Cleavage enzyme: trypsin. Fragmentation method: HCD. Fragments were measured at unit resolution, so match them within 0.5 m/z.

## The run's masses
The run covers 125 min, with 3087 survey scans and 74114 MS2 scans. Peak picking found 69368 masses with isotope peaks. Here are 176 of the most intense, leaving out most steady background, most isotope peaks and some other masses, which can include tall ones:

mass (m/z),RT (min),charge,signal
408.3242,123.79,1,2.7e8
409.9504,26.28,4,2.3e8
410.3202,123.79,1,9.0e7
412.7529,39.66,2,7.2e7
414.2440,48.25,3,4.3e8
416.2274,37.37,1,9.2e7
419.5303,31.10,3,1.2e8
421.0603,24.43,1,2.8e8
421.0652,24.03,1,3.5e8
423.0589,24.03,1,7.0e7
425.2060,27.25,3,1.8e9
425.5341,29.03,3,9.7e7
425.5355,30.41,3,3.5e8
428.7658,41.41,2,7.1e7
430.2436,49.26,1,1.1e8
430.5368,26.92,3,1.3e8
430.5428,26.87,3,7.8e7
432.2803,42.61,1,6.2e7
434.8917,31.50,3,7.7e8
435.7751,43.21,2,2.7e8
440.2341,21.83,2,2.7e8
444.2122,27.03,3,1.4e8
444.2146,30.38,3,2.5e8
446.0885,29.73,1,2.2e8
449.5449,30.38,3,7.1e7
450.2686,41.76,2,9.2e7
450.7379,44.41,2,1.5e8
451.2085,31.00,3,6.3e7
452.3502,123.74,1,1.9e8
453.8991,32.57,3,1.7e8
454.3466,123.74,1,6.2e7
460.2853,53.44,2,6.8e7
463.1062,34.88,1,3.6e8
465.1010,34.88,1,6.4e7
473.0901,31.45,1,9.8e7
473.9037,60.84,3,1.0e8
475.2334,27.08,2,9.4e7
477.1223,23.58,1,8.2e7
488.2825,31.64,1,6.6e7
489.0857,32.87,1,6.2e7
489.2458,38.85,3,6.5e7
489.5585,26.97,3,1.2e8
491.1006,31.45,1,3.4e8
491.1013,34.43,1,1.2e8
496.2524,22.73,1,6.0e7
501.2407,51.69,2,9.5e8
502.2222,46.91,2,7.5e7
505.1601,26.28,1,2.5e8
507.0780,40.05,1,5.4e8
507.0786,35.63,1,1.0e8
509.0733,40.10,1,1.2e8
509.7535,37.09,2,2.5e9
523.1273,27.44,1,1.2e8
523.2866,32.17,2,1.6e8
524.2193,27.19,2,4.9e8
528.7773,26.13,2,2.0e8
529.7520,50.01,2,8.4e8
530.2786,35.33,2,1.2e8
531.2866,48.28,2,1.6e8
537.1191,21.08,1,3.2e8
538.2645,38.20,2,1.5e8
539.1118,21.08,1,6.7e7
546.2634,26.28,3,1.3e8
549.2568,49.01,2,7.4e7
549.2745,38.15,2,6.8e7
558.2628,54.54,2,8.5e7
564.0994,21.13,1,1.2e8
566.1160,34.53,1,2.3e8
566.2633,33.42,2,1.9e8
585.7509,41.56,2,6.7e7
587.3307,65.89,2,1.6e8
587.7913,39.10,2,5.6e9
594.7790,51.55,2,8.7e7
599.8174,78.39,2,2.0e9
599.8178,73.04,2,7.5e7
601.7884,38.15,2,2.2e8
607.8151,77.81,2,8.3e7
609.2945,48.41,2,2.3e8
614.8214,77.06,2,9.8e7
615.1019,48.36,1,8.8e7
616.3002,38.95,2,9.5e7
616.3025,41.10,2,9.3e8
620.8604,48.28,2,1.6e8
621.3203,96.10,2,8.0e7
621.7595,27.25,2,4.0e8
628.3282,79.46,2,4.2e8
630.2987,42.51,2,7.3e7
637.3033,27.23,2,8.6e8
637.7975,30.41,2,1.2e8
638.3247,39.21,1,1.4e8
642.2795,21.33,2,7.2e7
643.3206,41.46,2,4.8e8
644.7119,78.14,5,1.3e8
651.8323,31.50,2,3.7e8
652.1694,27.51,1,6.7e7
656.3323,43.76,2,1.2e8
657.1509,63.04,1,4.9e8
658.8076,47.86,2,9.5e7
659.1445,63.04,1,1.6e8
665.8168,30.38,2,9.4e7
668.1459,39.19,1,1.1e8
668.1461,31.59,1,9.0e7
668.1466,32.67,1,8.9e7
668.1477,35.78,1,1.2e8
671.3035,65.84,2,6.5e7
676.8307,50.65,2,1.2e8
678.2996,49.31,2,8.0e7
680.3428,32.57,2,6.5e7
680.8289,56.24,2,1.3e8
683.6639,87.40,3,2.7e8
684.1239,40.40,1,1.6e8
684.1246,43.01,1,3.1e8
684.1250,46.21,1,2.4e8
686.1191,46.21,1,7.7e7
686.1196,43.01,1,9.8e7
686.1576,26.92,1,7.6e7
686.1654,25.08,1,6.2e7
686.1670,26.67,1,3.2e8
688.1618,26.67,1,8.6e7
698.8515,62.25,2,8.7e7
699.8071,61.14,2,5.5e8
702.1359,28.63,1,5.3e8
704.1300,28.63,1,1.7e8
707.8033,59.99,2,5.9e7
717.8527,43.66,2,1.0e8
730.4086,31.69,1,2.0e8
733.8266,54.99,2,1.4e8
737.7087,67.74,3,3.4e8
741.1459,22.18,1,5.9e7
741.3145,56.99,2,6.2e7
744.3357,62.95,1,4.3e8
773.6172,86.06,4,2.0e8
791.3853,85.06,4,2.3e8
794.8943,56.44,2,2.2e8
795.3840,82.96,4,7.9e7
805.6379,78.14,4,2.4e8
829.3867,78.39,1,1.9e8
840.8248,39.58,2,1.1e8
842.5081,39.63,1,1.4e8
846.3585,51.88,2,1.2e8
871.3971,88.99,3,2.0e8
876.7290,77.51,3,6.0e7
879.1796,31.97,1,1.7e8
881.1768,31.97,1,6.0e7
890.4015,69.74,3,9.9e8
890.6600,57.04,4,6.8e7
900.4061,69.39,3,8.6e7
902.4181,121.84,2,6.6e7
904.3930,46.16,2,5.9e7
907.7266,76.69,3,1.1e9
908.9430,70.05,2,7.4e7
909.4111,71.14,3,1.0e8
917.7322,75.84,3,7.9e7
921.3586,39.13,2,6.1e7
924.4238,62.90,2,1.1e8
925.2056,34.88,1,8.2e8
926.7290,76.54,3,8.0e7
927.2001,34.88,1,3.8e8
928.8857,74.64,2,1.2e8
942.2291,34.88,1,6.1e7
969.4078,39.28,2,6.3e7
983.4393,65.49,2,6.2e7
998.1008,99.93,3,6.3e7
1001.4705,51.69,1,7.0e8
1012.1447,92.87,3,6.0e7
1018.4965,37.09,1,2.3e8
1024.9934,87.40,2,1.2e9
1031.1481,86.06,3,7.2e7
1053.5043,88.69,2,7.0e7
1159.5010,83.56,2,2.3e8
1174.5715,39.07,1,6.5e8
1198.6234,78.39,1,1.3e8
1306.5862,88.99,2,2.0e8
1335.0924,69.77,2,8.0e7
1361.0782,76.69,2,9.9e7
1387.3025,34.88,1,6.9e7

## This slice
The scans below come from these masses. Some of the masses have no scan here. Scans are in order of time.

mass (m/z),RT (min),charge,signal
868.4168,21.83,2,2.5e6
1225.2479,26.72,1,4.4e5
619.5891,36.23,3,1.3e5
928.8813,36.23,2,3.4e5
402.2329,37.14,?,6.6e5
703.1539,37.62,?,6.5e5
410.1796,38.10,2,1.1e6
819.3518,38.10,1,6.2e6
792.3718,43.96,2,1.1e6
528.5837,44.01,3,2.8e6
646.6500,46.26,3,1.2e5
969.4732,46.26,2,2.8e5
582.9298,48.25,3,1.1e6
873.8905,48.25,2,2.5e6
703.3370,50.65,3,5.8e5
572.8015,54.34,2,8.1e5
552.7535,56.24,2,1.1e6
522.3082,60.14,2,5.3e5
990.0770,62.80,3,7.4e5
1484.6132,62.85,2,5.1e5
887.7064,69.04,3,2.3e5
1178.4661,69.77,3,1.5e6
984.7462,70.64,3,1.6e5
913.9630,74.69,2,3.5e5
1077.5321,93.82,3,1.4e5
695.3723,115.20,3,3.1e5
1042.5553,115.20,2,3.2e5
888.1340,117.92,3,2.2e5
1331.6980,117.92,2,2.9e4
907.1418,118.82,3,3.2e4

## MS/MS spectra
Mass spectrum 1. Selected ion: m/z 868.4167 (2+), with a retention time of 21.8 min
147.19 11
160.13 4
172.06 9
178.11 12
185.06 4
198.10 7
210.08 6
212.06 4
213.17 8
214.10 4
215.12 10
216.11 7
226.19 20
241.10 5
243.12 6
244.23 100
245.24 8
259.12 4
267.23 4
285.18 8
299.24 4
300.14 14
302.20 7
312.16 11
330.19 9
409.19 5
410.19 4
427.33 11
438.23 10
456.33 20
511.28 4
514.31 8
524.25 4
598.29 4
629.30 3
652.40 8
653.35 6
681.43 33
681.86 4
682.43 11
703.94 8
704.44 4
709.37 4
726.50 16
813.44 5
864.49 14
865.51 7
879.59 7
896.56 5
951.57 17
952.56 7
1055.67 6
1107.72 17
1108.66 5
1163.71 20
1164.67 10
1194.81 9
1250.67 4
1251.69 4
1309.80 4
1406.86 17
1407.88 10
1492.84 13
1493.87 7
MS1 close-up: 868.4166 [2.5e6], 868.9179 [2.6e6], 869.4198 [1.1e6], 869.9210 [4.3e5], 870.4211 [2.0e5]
Match: GGGASPDSPNSKPQPDPK
Confidence in the match: 99%
Fragment assignments:
  147.19 y1
  172.06 b3
  215.12 a4
  226.19 y2-H2O or b4-NH3
  243.12 b4
  244.23 y2
  302.20 a5
  312.16 b5-H2O
  330.19 b5
  409.19 b6-H2O
  427.33 b6
  456.33 y4
  514.31 a7
  524.25 b7-H2O
  629.30 b8
  681.43 y6
  703.94 y13++
  709.37 b9-NH3
  726.50 b9
  879.59 y8-NH3
  896.56 y8
  1055.67 b12
  1107.72 y10
  1108.66 y10 isotope
  1194.81 y11
  1309.80 y12
  1406.86 y13
  1407.88 y13 isotope
  1492.84 b16

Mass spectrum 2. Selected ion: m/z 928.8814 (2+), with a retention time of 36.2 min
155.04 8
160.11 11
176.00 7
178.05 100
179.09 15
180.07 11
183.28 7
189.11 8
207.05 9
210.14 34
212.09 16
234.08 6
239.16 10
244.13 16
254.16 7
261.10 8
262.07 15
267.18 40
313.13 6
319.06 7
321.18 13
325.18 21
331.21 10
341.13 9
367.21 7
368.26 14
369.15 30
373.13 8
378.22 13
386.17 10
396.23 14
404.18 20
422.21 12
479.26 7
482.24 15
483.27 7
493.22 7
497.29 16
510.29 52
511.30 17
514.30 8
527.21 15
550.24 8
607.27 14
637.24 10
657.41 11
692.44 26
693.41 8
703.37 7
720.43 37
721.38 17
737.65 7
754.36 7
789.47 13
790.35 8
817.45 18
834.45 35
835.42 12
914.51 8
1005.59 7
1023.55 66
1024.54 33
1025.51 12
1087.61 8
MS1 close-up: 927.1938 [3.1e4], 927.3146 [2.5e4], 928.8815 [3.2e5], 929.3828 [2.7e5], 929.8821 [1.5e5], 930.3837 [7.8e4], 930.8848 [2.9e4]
Match: HEENPINPGVDQC(cam)C(cam)TS
Confidence in the match: 99%
Fragment assignments:
  189.11 y2-H2O
  207.05 y2
  239.16 a2
  267.18 b2
  367.21 y3
  368.26 a3
  378.22 b3-H2O
  396.23 b3
  482.24 a4
  493.22 b4-NH3
  510.29 b4
  511.30 b4 isotope
  527.21 y4
  607.27 b5
  637.24 y5-H2O
  692.44 a6
  703.37 b6-NH3
  720.43 b6
  721.38 b6 isotope
  817.45 b7-NH3
  834.45 b7
  835.42 b7 isotope
  914.51 b8-NH3
  1023.55 y9
  1024.54 y9 isotope
  1087.61 b10

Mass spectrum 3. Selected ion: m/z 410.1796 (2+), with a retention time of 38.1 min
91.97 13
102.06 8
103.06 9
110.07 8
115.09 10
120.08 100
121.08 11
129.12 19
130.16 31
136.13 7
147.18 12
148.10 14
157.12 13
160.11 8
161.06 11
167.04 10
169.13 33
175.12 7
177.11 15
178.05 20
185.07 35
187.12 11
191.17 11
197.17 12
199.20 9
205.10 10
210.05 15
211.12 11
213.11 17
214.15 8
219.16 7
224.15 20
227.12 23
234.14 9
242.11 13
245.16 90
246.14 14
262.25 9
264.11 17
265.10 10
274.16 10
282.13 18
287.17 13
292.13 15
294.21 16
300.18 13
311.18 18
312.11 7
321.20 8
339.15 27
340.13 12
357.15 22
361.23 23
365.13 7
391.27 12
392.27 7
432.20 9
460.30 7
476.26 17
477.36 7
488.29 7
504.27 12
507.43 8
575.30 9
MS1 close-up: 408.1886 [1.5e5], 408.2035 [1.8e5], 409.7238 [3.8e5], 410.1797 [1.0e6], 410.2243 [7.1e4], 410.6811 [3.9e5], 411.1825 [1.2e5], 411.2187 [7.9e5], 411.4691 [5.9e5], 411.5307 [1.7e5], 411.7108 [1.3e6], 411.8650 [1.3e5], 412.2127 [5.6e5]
Match: DPSGFAPE
Confidence in the match: 99%
Fragment assignments:
  120.08 imm(F)
  148.10 y1
  185.07 a2
  213.11 b2
  227.12 y2-H2O
  245.16 y2
  282.13 b3-H2O
  300.18 b3
  339.15 b4-H2O
  357.15 b4
  504.27 b5
  575.30 b6

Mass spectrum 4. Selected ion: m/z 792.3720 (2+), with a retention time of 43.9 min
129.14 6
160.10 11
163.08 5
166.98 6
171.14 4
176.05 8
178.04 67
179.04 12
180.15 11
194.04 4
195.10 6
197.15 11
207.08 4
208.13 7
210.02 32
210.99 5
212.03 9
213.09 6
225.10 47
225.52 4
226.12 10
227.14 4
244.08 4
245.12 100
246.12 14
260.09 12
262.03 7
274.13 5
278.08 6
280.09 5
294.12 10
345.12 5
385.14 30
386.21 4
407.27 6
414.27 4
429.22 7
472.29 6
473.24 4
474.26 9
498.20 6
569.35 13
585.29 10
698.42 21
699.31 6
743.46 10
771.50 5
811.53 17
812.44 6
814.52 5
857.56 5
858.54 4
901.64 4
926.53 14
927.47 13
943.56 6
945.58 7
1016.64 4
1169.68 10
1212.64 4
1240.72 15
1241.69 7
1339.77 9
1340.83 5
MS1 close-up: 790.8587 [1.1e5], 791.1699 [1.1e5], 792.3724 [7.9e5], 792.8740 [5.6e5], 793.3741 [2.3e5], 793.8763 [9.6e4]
Match: SHC(cam)IAEIDKDAVPE
Confidence in the match: 99%
Fragment assignments:
  197.15 a2
  207.08 b2-H2O
  225.10 b2
  245.12 y2
  385.14 b3
  386.21 b3 isotope
  498.20 b4
  569.35 b5
  585.29 b10++
  698.42 b6
  699.31 b6 isotope
  811.53 b7
  812.44 b7 isotope
  926.53 b8
  1169.68 b10
  1212.64 a11
  1240.72 b11
  1241.69 b11 isotope
  1339.77 b12
  1340.83 b12 isotope

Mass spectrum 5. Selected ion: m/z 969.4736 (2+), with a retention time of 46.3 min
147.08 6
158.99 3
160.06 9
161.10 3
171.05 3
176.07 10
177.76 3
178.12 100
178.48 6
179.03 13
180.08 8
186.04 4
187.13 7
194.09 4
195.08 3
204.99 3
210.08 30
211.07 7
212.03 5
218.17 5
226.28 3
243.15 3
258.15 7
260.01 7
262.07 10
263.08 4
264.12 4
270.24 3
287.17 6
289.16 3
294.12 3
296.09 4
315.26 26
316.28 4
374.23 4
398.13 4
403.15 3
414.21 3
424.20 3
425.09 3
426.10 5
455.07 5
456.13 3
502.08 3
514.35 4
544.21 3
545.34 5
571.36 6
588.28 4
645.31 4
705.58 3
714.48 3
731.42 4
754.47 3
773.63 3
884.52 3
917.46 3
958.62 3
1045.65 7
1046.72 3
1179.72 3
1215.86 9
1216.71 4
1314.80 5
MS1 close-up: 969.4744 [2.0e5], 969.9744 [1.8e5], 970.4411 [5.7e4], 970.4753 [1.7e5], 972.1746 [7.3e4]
Match: SSTGQYVGLSANQC(cam)AVPAK
Confidence in the match: 99%
Fragment assignments:
  218.17 y2
  258.15 b3-H2O
  315.26 y3 or b4-H2O
  414.21 y4
  645.31 y6
  773.63 y7
  958.62 y9
  1045.65 y10
  1046.72 y10 isotope
  1215.86 y12
  1216.71 y12 isotope
  1314.80 y13

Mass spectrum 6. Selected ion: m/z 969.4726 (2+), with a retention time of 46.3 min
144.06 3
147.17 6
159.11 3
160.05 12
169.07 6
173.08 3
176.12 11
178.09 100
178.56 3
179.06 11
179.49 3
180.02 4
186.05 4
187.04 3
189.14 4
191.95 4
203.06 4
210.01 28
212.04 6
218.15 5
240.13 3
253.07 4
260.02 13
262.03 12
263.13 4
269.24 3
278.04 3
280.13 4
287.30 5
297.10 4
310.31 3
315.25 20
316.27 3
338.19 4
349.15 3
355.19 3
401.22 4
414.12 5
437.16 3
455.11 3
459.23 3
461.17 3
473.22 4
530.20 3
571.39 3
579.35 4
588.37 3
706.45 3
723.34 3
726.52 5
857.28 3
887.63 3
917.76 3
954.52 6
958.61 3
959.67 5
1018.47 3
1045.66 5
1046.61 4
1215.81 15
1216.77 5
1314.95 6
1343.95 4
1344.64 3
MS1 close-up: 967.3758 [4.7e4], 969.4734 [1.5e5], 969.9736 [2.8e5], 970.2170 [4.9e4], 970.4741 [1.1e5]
The same precursor as scan 5 and at about the same time. Recurring here: that scan's y2, y9, y10 and y12.
Match: SSTGQYVGLSANQC(cam)AVPAK
Confidence in the match: 99%
Fragment assignments:
  218.15 y2
  315.25 y3 or b4-H2O
  461.17 b5
  706.45 b7-NH3
  723.34 b7
  887.63 y8
  958.61 y9
  1045.66 y10
  1046.61 y10 isotope
  1215.81 y12
  1216.77 y12 isotope

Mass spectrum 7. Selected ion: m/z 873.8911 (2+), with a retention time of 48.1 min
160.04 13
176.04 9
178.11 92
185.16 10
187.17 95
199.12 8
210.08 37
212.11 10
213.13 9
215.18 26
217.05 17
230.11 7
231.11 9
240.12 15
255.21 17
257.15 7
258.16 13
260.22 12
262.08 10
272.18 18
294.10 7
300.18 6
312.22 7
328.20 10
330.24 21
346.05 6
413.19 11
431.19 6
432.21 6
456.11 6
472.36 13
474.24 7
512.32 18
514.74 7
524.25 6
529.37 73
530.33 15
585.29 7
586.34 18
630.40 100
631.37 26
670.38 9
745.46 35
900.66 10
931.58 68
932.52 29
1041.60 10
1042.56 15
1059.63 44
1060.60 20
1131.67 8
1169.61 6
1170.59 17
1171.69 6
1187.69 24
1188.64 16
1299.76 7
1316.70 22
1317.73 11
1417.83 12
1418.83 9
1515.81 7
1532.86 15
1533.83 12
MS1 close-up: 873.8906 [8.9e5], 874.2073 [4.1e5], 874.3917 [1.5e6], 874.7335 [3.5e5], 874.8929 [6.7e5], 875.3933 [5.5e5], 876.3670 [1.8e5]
Match: TLDTEQQWDTPC(cam)PR
Confidence in the match: 99%
Fragment assignments:
  187.17 a2
  215.18 b2
  255.21 y2-NH3
  272.18 y2
  312.22 b3-H2O
  330.24 b3
  413.19 b4-H2O
  431.19 b4
  512.32 y4-NH3
  529.37 y4
  530.33 y4 isotope
  585.29 y9-H2O++
  630.40 y5
  631.37 y5 isotope
  670.38 b6-H2O
  745.46 y6
  931.58 y7
  932.52 y7 isotope
  1041.60 y8-H2O
  1042.56 y8-NH3
  1059.63 y8
  1060.60 y8 isotope
  1169.61 y9-H2O
  1170.59 y9-NH3
  1171.69 y9-NH3 isotope
  1187.69 y9
  1188.64 y9 isotope
  1299.76 y10-NH3
  1316.70 y10
  1317.73 y10 isotope
  1417.83 y11
  1418.83 y11 isotope
  1515.81 y12-NH3
  1532.86 y12
  1533.83 y12 isotope

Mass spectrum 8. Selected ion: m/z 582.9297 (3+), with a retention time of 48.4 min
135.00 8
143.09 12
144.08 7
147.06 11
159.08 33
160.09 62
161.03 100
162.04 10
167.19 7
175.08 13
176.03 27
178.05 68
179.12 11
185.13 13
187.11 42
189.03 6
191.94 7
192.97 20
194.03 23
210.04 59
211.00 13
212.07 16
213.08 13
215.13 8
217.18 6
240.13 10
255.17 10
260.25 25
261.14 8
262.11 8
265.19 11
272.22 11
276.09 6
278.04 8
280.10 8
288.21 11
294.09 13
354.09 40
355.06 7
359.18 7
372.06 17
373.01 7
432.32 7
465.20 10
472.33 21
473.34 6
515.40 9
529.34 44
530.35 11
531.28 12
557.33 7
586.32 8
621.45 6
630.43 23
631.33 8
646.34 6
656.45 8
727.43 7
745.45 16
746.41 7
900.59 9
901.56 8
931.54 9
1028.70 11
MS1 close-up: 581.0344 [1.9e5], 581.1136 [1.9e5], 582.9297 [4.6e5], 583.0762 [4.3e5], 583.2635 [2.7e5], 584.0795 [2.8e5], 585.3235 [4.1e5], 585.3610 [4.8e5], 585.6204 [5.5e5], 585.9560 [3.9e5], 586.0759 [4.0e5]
The same neutral mass as scan 7, at another charge and at about the same time. The peaks in common include scan 7's b2, y2, y4, y5, y6 and y7.
Match: TLDTEQQWDTPC(cam)PR
Confidence in the match: 99%
Fragment assignments:
  159.08 imm(W)
  175.08 y1
  187.11 a2
  215.13 b2
  255.17 y2-NH3
  265.19 y4++
  272.22 y2
  432.32 y3
  529.34 y4
  630.43 y5
  631.33 y5 isotope
  727.43 y6-H2O
  745.45 y6
  746.41 y6 isotope
  931.54 y7

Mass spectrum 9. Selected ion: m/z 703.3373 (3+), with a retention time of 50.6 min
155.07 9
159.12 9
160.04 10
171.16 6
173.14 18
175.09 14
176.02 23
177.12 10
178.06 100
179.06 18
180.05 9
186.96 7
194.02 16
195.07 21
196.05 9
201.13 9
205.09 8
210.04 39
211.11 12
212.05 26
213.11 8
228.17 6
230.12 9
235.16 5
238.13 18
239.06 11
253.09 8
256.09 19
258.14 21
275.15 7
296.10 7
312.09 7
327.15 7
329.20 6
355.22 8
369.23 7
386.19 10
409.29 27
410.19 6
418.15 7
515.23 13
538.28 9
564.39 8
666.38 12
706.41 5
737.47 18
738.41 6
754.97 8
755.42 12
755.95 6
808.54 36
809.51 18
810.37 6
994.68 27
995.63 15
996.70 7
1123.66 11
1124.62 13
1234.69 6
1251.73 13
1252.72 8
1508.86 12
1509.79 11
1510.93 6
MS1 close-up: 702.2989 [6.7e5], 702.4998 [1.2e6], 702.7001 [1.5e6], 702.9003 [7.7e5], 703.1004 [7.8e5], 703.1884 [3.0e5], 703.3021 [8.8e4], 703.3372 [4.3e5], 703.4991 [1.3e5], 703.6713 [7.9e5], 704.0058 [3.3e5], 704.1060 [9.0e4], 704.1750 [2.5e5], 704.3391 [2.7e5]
Match: ATTVAGVPC(cam)QEWAAQEPHR
Confidence in the match: 99%
Fragment assignments:
  155.07 b2-H2O
  159.12 imm(W)
  173.14 b2
  175.09 y1
  355.22 b4-H2O
  409.29 y3
  410.19 y3 isotope
  418.15 y10+++
  538.28 y4
  666.38 y5
  706.41 y11++
  737.47 y6
  738.41 y6 isotope
  754.97 y12++
  808.54 y7
  809.51 y7 isotope
  994.68 y8
  995.63 y8 isotope
  1123.66 y9
  1234.69 y10-NH3
  1251.73 y10
  1252.72 y10 isotope
  1508.86 y12
  1509.79 y12 isotope

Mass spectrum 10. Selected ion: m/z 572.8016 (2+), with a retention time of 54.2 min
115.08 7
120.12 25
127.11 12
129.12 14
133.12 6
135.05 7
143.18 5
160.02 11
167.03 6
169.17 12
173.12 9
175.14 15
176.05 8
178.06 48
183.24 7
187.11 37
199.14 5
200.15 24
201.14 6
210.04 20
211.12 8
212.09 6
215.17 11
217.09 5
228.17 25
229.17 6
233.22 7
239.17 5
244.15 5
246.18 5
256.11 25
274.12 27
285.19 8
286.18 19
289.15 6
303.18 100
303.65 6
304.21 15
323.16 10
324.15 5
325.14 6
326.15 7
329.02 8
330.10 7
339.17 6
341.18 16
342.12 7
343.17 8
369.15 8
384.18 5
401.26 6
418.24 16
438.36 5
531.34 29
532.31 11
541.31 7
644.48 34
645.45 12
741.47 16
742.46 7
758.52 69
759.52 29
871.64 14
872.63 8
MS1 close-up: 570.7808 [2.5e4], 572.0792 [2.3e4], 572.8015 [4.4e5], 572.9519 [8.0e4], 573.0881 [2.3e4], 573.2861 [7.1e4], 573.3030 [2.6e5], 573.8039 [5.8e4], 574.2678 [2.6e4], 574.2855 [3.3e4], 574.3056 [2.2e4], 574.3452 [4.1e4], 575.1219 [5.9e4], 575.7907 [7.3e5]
Match: GDTINLLDQR
Confidence in the match: 99%
Fragment assignments:
  173.12 b2
  175.14 y1
  246.18 a3
  256.11 b3-H2O
  274.12 b3
  285.19 y2-H2O
  286.18 y2-NH3
  303.18 y2
  369.15 b4-H2O
  401.26 y3-NH3
  418.24 y3
  531.34 y4
  532.31 y4 isotope
  644.48 y5
  645.45 y5 isotope
  741.47 y6-NH3
  742.46 y6-NH3 isotope
  758.52 y6
  759.52 y6 isotope
  871.64 y7
  872.63 y7 isotope

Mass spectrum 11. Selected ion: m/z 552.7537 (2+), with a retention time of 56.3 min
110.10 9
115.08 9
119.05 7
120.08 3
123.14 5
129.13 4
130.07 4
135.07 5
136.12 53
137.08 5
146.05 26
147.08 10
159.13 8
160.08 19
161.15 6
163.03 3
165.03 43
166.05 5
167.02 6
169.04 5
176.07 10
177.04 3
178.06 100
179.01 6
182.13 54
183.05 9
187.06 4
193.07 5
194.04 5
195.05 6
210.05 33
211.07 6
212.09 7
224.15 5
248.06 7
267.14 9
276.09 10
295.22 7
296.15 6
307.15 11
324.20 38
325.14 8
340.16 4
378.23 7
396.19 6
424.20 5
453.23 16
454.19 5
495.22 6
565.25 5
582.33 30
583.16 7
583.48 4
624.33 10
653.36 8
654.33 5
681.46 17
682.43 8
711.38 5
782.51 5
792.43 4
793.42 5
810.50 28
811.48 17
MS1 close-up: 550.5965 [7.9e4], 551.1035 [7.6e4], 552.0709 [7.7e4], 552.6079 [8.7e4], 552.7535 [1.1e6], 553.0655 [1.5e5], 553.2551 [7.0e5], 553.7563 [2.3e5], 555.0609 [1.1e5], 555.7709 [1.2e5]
Match: WHEEVEIY
Confidence in the match: 99%
Fragment assignments:
  110.10 imm(H)
  136.12 imm(Y)
  182.13 y1
  295.22 y2
  307.15 b2-NH3
  324.20 b2
  424.20 y3
  453.23 b3
  454.19 b3 isotope
  582.33 b4
  583.16 b4 isotope
  653.36 a5
  681.46 b5
  682.43 b5 isotope
  792.43 b6-H2O
  810.50 b6
  811.48 b6 isotope

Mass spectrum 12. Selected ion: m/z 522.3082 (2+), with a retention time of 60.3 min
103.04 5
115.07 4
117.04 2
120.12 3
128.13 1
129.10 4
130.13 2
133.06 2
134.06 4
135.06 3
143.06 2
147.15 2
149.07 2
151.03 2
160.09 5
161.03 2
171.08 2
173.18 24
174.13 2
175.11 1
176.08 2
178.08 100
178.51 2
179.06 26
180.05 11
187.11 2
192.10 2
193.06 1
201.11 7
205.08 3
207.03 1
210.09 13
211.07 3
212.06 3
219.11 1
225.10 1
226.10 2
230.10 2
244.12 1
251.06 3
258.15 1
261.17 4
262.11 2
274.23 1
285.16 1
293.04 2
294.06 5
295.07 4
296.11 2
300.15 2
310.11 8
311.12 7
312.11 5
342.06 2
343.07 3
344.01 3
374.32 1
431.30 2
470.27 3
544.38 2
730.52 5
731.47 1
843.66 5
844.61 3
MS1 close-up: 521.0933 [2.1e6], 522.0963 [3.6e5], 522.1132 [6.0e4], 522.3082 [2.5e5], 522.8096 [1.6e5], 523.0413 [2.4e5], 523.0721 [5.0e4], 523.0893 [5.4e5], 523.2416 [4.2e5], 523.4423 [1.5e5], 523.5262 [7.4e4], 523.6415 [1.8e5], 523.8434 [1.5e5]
Match: TVLGELGINK
Confidence in the match: 90%
Fragment assignments:
  129.10 y1-H2O
  173.18 a2
  201.11 b2
  261.17 y2
  431.30 y4
  730.52 y7
  731.47 y7 isotope
  843.66 y8
  844.61 y8 isotope

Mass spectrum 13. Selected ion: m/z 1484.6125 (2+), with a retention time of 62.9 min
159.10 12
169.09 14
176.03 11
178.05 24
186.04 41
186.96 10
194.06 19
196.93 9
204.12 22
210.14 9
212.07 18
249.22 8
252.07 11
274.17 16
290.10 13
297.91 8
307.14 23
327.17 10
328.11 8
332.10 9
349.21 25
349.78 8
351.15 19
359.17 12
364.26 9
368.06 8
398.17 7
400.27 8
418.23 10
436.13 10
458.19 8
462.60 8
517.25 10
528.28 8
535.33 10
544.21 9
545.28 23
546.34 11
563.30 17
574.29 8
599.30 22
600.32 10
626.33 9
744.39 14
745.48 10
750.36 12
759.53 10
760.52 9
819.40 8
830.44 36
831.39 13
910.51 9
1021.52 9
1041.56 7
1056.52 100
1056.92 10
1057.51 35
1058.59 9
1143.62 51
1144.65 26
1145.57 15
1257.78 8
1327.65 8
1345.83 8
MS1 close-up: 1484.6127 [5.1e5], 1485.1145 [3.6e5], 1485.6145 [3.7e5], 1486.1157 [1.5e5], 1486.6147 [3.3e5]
Match: GQYLSM(ox)DTEVEEENALSPEAC(cam)YEC(cam)K
Confidence in the match: 99%
Fragment assignments:
  169.09 b2-NH3
  186.04 b2
  290.10 y2-NH3
  307.14 y2
  332.10 b3-NH3
  349.21 b3
  418.23 y3-H2O
  436.13 y3
  599.30 y4
  600.32 y4 isotope
  759.53 y5
  830.44 y6
  831.39 y6 isotope
  1041.56 b9
  1056.52 y8
  1143.62 y9
  1144.65 y9 isotope
  1327.65 y11

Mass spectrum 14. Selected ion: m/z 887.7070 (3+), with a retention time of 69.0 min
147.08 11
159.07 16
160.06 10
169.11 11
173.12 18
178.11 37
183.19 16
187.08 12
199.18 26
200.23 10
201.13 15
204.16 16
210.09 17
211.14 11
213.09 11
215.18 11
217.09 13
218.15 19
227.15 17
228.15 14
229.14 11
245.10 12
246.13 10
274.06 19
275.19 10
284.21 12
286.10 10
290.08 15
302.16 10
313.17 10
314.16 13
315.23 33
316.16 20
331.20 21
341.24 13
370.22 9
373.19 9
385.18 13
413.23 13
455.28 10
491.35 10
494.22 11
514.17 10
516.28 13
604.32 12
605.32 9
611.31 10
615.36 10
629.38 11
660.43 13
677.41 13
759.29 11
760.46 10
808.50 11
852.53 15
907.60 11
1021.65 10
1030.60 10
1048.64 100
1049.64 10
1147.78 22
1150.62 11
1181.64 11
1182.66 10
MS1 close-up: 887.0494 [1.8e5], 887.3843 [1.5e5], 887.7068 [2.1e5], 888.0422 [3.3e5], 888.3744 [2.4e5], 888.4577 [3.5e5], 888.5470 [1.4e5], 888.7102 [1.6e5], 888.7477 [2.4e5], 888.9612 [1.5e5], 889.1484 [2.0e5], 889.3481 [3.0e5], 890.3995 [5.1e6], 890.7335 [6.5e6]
Match: WSGFSDGAIEC(cam)ETAENTEE(cam)C(cam)IAK
Confidence in the match: 70%
Other candidates: other, 30%
Fragment assignments:
  147.08 y1
  159.07 imm(W)
  201.13 y2-NH3
  218.15 y2
  274.06 b2
  313.17 b3-H2O or y3-H2O
  331.20 y3 or b3
  491.35 y4
  611.31 y10++
  677.41 y5
  808.50 b8
  907.60 y7
  1021.65 y8
  1048.64 y18++
  1150.62 y9

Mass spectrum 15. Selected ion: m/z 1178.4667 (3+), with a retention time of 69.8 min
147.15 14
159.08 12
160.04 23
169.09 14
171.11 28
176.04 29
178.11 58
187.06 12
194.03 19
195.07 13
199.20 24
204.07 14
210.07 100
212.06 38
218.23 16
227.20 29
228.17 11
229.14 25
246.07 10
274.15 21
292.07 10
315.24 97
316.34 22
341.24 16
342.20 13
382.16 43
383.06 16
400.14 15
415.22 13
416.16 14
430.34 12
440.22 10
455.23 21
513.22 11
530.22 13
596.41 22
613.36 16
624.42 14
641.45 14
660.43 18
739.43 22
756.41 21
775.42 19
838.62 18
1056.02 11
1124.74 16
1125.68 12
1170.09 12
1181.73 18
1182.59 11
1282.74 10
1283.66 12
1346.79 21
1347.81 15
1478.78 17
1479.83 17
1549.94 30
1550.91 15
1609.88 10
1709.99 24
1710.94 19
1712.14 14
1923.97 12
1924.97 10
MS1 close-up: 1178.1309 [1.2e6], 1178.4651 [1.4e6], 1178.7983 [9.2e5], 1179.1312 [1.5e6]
Match: no reliable match

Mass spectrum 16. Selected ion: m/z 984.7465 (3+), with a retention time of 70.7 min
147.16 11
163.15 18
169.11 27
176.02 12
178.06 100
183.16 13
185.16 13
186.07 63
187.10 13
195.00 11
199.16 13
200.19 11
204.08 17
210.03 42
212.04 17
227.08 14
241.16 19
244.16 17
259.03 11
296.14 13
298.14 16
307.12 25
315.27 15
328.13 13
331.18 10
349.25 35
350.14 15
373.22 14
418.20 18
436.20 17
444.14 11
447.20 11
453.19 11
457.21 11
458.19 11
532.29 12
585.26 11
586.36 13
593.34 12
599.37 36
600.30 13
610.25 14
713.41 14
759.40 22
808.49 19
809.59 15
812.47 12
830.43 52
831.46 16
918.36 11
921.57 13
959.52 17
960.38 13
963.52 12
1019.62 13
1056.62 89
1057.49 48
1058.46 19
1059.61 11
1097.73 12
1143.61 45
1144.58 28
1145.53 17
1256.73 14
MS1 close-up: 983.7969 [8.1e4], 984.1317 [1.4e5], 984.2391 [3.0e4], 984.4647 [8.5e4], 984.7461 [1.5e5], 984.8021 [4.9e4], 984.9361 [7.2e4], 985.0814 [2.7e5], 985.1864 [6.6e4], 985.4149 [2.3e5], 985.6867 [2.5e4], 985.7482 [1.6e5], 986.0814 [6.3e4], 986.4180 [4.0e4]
Relative to scan 13, the neutral mass is about 15.99 Da lighter. Shared peaks include that scan's b3, y2, y3, y4, y5, y6, y8 and y9.
Match: GQYLSMDTEVEEENALSPEAC(cam)YEC(cam)K
Confidence in the match: 99%
Fragment assignments:
  147.16 y1
  169.11 b2-NH3
  186.07 b2
  307.12 y2
  331.18 b3-H2O
  349.25 b3
  418.20 y3-H2O
  436.20 y3
  532.29 b5-NH3
  599.37 y4
  600.30 y4 isotope
  759.40 y5
  812.47 y6-H2O
  830.43 y6
  831.46 y6 isotope
  959.52 y7
  960.38 y7 isotope
  1056.62 y8
  1057.49 y8 isotope
  1097.73 b20++
  1143.61 y9
  1144.58 y9 isotope
  1256.73 y10

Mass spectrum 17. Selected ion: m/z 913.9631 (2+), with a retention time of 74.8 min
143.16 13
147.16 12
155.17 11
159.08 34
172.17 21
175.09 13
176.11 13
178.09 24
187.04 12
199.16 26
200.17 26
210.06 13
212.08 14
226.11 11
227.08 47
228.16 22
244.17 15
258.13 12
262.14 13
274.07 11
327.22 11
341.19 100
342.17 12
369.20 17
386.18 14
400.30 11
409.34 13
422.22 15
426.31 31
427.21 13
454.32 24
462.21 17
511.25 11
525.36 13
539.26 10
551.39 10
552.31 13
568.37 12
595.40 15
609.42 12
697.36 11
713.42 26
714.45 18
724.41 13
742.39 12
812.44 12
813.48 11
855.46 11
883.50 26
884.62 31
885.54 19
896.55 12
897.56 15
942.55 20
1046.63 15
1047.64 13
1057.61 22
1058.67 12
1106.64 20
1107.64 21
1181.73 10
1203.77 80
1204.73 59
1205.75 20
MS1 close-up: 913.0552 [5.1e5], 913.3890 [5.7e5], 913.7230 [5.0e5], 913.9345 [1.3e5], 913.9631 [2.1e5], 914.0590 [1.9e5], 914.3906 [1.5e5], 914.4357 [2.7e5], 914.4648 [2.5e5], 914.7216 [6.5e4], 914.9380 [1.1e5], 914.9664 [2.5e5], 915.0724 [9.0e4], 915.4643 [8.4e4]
Match: AVPENLPPLTADFAEDK
Confidence in the match: 90%
Fragment assignments:
  143.16 a2
  147.16 y1
  244.17 y2-H2O
  262.14 y2
  369.20 a4
  462.21 y4
  511.25 b5
  609.42 y5
  724.41 y6
  896.55 y8
  1106.64 y10
  1203.77 y11
  1204.73 y11 isotope

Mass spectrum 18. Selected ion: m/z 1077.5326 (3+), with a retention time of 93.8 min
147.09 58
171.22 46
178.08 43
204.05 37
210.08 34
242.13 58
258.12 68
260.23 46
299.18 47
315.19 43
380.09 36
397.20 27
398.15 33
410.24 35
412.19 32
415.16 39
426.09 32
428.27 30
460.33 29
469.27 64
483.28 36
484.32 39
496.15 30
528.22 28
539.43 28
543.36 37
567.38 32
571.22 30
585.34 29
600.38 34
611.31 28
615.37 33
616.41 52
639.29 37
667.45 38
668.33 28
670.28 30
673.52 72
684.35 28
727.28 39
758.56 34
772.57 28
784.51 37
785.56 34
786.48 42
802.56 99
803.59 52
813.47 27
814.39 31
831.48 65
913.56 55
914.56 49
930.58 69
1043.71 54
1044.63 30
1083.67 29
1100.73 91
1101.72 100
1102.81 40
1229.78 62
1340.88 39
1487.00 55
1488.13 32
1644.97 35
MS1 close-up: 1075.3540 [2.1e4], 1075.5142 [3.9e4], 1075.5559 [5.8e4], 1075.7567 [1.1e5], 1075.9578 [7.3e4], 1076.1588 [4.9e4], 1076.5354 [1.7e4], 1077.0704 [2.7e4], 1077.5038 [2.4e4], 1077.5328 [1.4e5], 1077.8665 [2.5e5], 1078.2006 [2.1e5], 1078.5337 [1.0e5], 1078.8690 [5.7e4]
Match: AGGNDVGIFVAGIQEGTSAEQEGLQEGDQILK
Confidence in the match: 45%
Other candidates: AGGNDVGLFVAGIQEGTSAEQEGLQEGDQILK, 45%
Fragment assignments (first sequence):
  147.09 y1
  260.23 y2
  397.20 b5-H2O
  415.16 b5
  571.22 b7
  616.41 y5
  667.45 b8-NH3
  673.52 y6
  684.35 b8
  802.56 y7
  803.59 y7 isotope
  813.47 b9-H2O
  831.48 b9
  913.56 b10-NH3 or y8-NH3
  930.58 y8 or b10
  1043.71 y9
  1044.63 y9 isotope
  1083.67 y10-NH3
  1100.73 y10
  1229.78 y11
  1644.97 y15

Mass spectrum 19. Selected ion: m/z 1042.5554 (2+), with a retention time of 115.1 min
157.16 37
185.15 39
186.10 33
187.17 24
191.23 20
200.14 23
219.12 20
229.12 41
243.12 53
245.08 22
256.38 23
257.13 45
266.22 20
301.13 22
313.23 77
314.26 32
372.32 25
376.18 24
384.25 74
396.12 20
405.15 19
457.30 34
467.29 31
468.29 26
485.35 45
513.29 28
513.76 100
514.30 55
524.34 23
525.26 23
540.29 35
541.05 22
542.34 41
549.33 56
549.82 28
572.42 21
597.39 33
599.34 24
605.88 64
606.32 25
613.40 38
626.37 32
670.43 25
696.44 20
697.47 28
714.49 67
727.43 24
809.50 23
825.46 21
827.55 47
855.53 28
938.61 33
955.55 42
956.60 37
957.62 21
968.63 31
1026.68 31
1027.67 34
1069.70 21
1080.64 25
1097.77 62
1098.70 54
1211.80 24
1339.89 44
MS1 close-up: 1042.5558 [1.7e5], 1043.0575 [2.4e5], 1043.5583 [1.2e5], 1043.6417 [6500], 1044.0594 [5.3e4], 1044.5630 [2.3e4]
Match: ALQATGGDIQAALELIFAGGAP
Confidence in the match: 99%
Fragment assignments:
  157.16 a2
  185.15 b2
  187.17 y2
  301.13 y4
  313.23 b3
  372.32 y5
  384.25 b4
  457.30 a5
  467.29 b5-H2O
  485.35 b5
  524.34 b6-H2O
  525.26 b6-NH3
  542.34 b6
  599.34 b7
  696.44 b8-H2O
  697.47 b8-NH3
  714.49 b8
  727.43 y8-H2O
  809.50 b9-H2O
  827.55 b9
  938.61 b10-NH3
  955.55 b10
  1026.68 b11
  1080.64 b12-NH3
  1097.77 b12
  1098.70 b12 isotope
  1339.89 b14

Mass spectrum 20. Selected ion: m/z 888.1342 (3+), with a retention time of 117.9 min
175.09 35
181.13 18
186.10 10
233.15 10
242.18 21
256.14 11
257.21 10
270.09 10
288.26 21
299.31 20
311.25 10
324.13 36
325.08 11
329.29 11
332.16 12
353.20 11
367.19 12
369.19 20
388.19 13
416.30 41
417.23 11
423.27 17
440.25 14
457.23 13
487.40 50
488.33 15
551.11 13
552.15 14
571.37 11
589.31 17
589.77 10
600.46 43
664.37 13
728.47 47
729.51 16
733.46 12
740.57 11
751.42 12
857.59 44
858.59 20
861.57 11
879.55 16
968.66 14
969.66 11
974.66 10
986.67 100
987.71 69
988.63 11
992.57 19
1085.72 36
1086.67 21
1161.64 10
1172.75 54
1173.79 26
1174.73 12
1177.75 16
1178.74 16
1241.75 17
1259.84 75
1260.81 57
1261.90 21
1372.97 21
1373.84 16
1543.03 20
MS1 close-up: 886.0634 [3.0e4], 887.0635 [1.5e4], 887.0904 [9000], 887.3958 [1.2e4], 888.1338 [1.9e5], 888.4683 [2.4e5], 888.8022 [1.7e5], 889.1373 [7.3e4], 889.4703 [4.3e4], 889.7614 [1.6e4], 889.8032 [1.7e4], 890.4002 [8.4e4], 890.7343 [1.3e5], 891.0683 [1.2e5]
Match: YC(cam)VQLSQIQGLISSVEEQLAQLR
Confidence in the match: 99%
Fragment assignments:
  175.09 y1
  288.26 y2
  324.13 b2
  416.30 y3
  417.23 y3 isotope
  423.27 b3
  487.40 y4
  488.33 y4 isotope
  600.46 y5
  664.37 b5
  728.47 y6
  729.51 y6 isotope
  733.46 b6-H2O
  751.42 b6
  857.59 y7
  858.59 y7 isotope
  861.57 b7-H2O
  879.55 b7
  974.66 b8-H2O
  986.67 y8
  987.71 y8 isotope
  992.57 b8
  1085.72 y9
  1086.67 y9 isotope
  1172.75 y10
  1173.79 y10 isotope
  1177.75 b10
  1259.84 y11
  1260.81 y11 isotope
  1372.97 y12
  1373.84 y12 isotope
  1543.03 y14

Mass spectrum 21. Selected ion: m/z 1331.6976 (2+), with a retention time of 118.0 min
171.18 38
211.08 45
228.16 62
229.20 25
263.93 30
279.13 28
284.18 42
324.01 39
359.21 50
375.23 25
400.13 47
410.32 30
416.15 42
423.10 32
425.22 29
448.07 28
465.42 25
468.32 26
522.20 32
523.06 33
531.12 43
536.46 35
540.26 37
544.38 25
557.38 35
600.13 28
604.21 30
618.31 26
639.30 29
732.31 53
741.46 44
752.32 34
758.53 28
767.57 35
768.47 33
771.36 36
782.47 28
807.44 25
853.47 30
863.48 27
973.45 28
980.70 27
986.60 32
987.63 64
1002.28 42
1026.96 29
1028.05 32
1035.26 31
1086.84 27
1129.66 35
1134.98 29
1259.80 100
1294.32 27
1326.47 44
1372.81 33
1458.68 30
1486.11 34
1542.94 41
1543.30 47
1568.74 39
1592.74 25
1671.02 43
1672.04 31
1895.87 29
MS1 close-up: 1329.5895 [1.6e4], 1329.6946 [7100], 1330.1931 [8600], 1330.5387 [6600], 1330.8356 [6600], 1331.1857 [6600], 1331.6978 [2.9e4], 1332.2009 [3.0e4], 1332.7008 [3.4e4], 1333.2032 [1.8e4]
Same neutral mass as scan 20, in a different charge state and at about the same time. Shared peaks include scan 20's b2, b3, y3, y8, y11, y12 and y14.
Match: YC(cam)VQLSQIQGLISSVEEQLAQLR
Confidence in the match: 90%
Fragment assignments:
  324.01 b2
  416.15 y3
  423.10 b3
  986.60 y8
  1259.80 y11
  1372.81 y12
  1486.11 y13
  1542.94 y14
  1671.02 y15
  1672.04 y15 isotope

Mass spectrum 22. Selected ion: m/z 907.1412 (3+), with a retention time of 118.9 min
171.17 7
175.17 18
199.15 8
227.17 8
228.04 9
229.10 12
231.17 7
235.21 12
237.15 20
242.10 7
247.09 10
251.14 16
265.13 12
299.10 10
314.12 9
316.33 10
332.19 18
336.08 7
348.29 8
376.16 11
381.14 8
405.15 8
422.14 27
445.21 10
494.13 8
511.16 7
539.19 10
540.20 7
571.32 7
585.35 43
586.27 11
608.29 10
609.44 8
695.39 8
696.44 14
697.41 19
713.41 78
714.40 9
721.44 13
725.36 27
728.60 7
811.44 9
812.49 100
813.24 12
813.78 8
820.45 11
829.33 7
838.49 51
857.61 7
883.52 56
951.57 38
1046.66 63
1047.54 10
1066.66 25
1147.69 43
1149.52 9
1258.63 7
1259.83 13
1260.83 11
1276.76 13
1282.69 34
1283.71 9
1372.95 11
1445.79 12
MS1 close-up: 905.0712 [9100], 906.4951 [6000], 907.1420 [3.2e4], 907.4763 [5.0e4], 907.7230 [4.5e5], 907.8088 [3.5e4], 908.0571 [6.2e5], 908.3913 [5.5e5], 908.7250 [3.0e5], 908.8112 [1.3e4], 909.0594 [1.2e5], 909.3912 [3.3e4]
Match: (cam)-YC(cam)VQLSQIQGLISSVEEQLAQLR
Confidence in the match: 40%
Other candidates: other, 60%
Fragment assignments:
  175.17 y1
  381.14 b2
  494.13 y8++
  608.29 b4
  721.44 b5
  728.60 y6
  857.61 y7
  1259.83 y11
  1260.83 y11 isotope
  1372.95 y12

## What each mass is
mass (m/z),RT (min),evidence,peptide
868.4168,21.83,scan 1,GGGASPDSPNSKPQPDPK
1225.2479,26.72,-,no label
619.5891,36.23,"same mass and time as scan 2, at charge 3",HEENPINPGVDQC(cam)C(cam)TS
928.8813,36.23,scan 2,HEENPINPGVDQC(cam)C(cam)TS
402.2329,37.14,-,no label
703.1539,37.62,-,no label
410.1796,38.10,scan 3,DPSGFAPE
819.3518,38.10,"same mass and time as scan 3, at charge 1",DPSGFAPE
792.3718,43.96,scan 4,SHC(cam)IAEIDKDAVPE
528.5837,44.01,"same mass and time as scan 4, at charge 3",SHC(cam)IAEIDKDAVPE
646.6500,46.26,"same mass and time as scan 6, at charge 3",SSTGQYVGLSANQC(cam)AVPAK
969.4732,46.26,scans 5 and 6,SSTGQYVGLSANQC(cam)AVPAK
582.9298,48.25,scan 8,TLDTEQQWDTPC(cam)PR
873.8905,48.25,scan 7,TLDTEQQWDTPC(cam)PR
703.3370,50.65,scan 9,ATTVAGVPC(cam)QEWAAQEPHR
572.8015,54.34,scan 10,GDTINLLDQR
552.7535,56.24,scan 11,WHEEVEIY
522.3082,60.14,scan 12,TVLGELGINK
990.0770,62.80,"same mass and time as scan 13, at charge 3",GQYLSM(ox)DTEVEEENALSPEAC(cam)YEC(cam)K
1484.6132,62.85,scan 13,GQYLSM(ox)DTEVEEENALSPEAC(cam)YEC(cam)K
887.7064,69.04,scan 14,WSGFSDGAIEC(cam)ETAENTEE(cam)C(cam)IAK (uncertain)
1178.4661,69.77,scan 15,no label
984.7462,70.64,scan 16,GQYLSMDTEVEEENALSPEAC(cam)YEC(cam)K
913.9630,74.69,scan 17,AVPENLPPLTADFAEDK
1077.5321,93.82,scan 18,AGGNDVGIFVAGIQEGTSAEQEGLQEGDQILK (I or L uncertain)
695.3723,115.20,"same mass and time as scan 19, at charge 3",ALQATGGDIQAALELIFAGGAP
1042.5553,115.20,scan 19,ALQATGGDIQAALELIFAGGAP
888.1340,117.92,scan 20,YC(cam)VQLSQIQGLISSVEEQLAQLR
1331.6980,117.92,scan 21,YC(cam)VQLSQIQGLISSVEEQLAQLR
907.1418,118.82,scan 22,(cam)-YC(cam)VQLSQIQGLISSVEEQLAQLR (only a guess)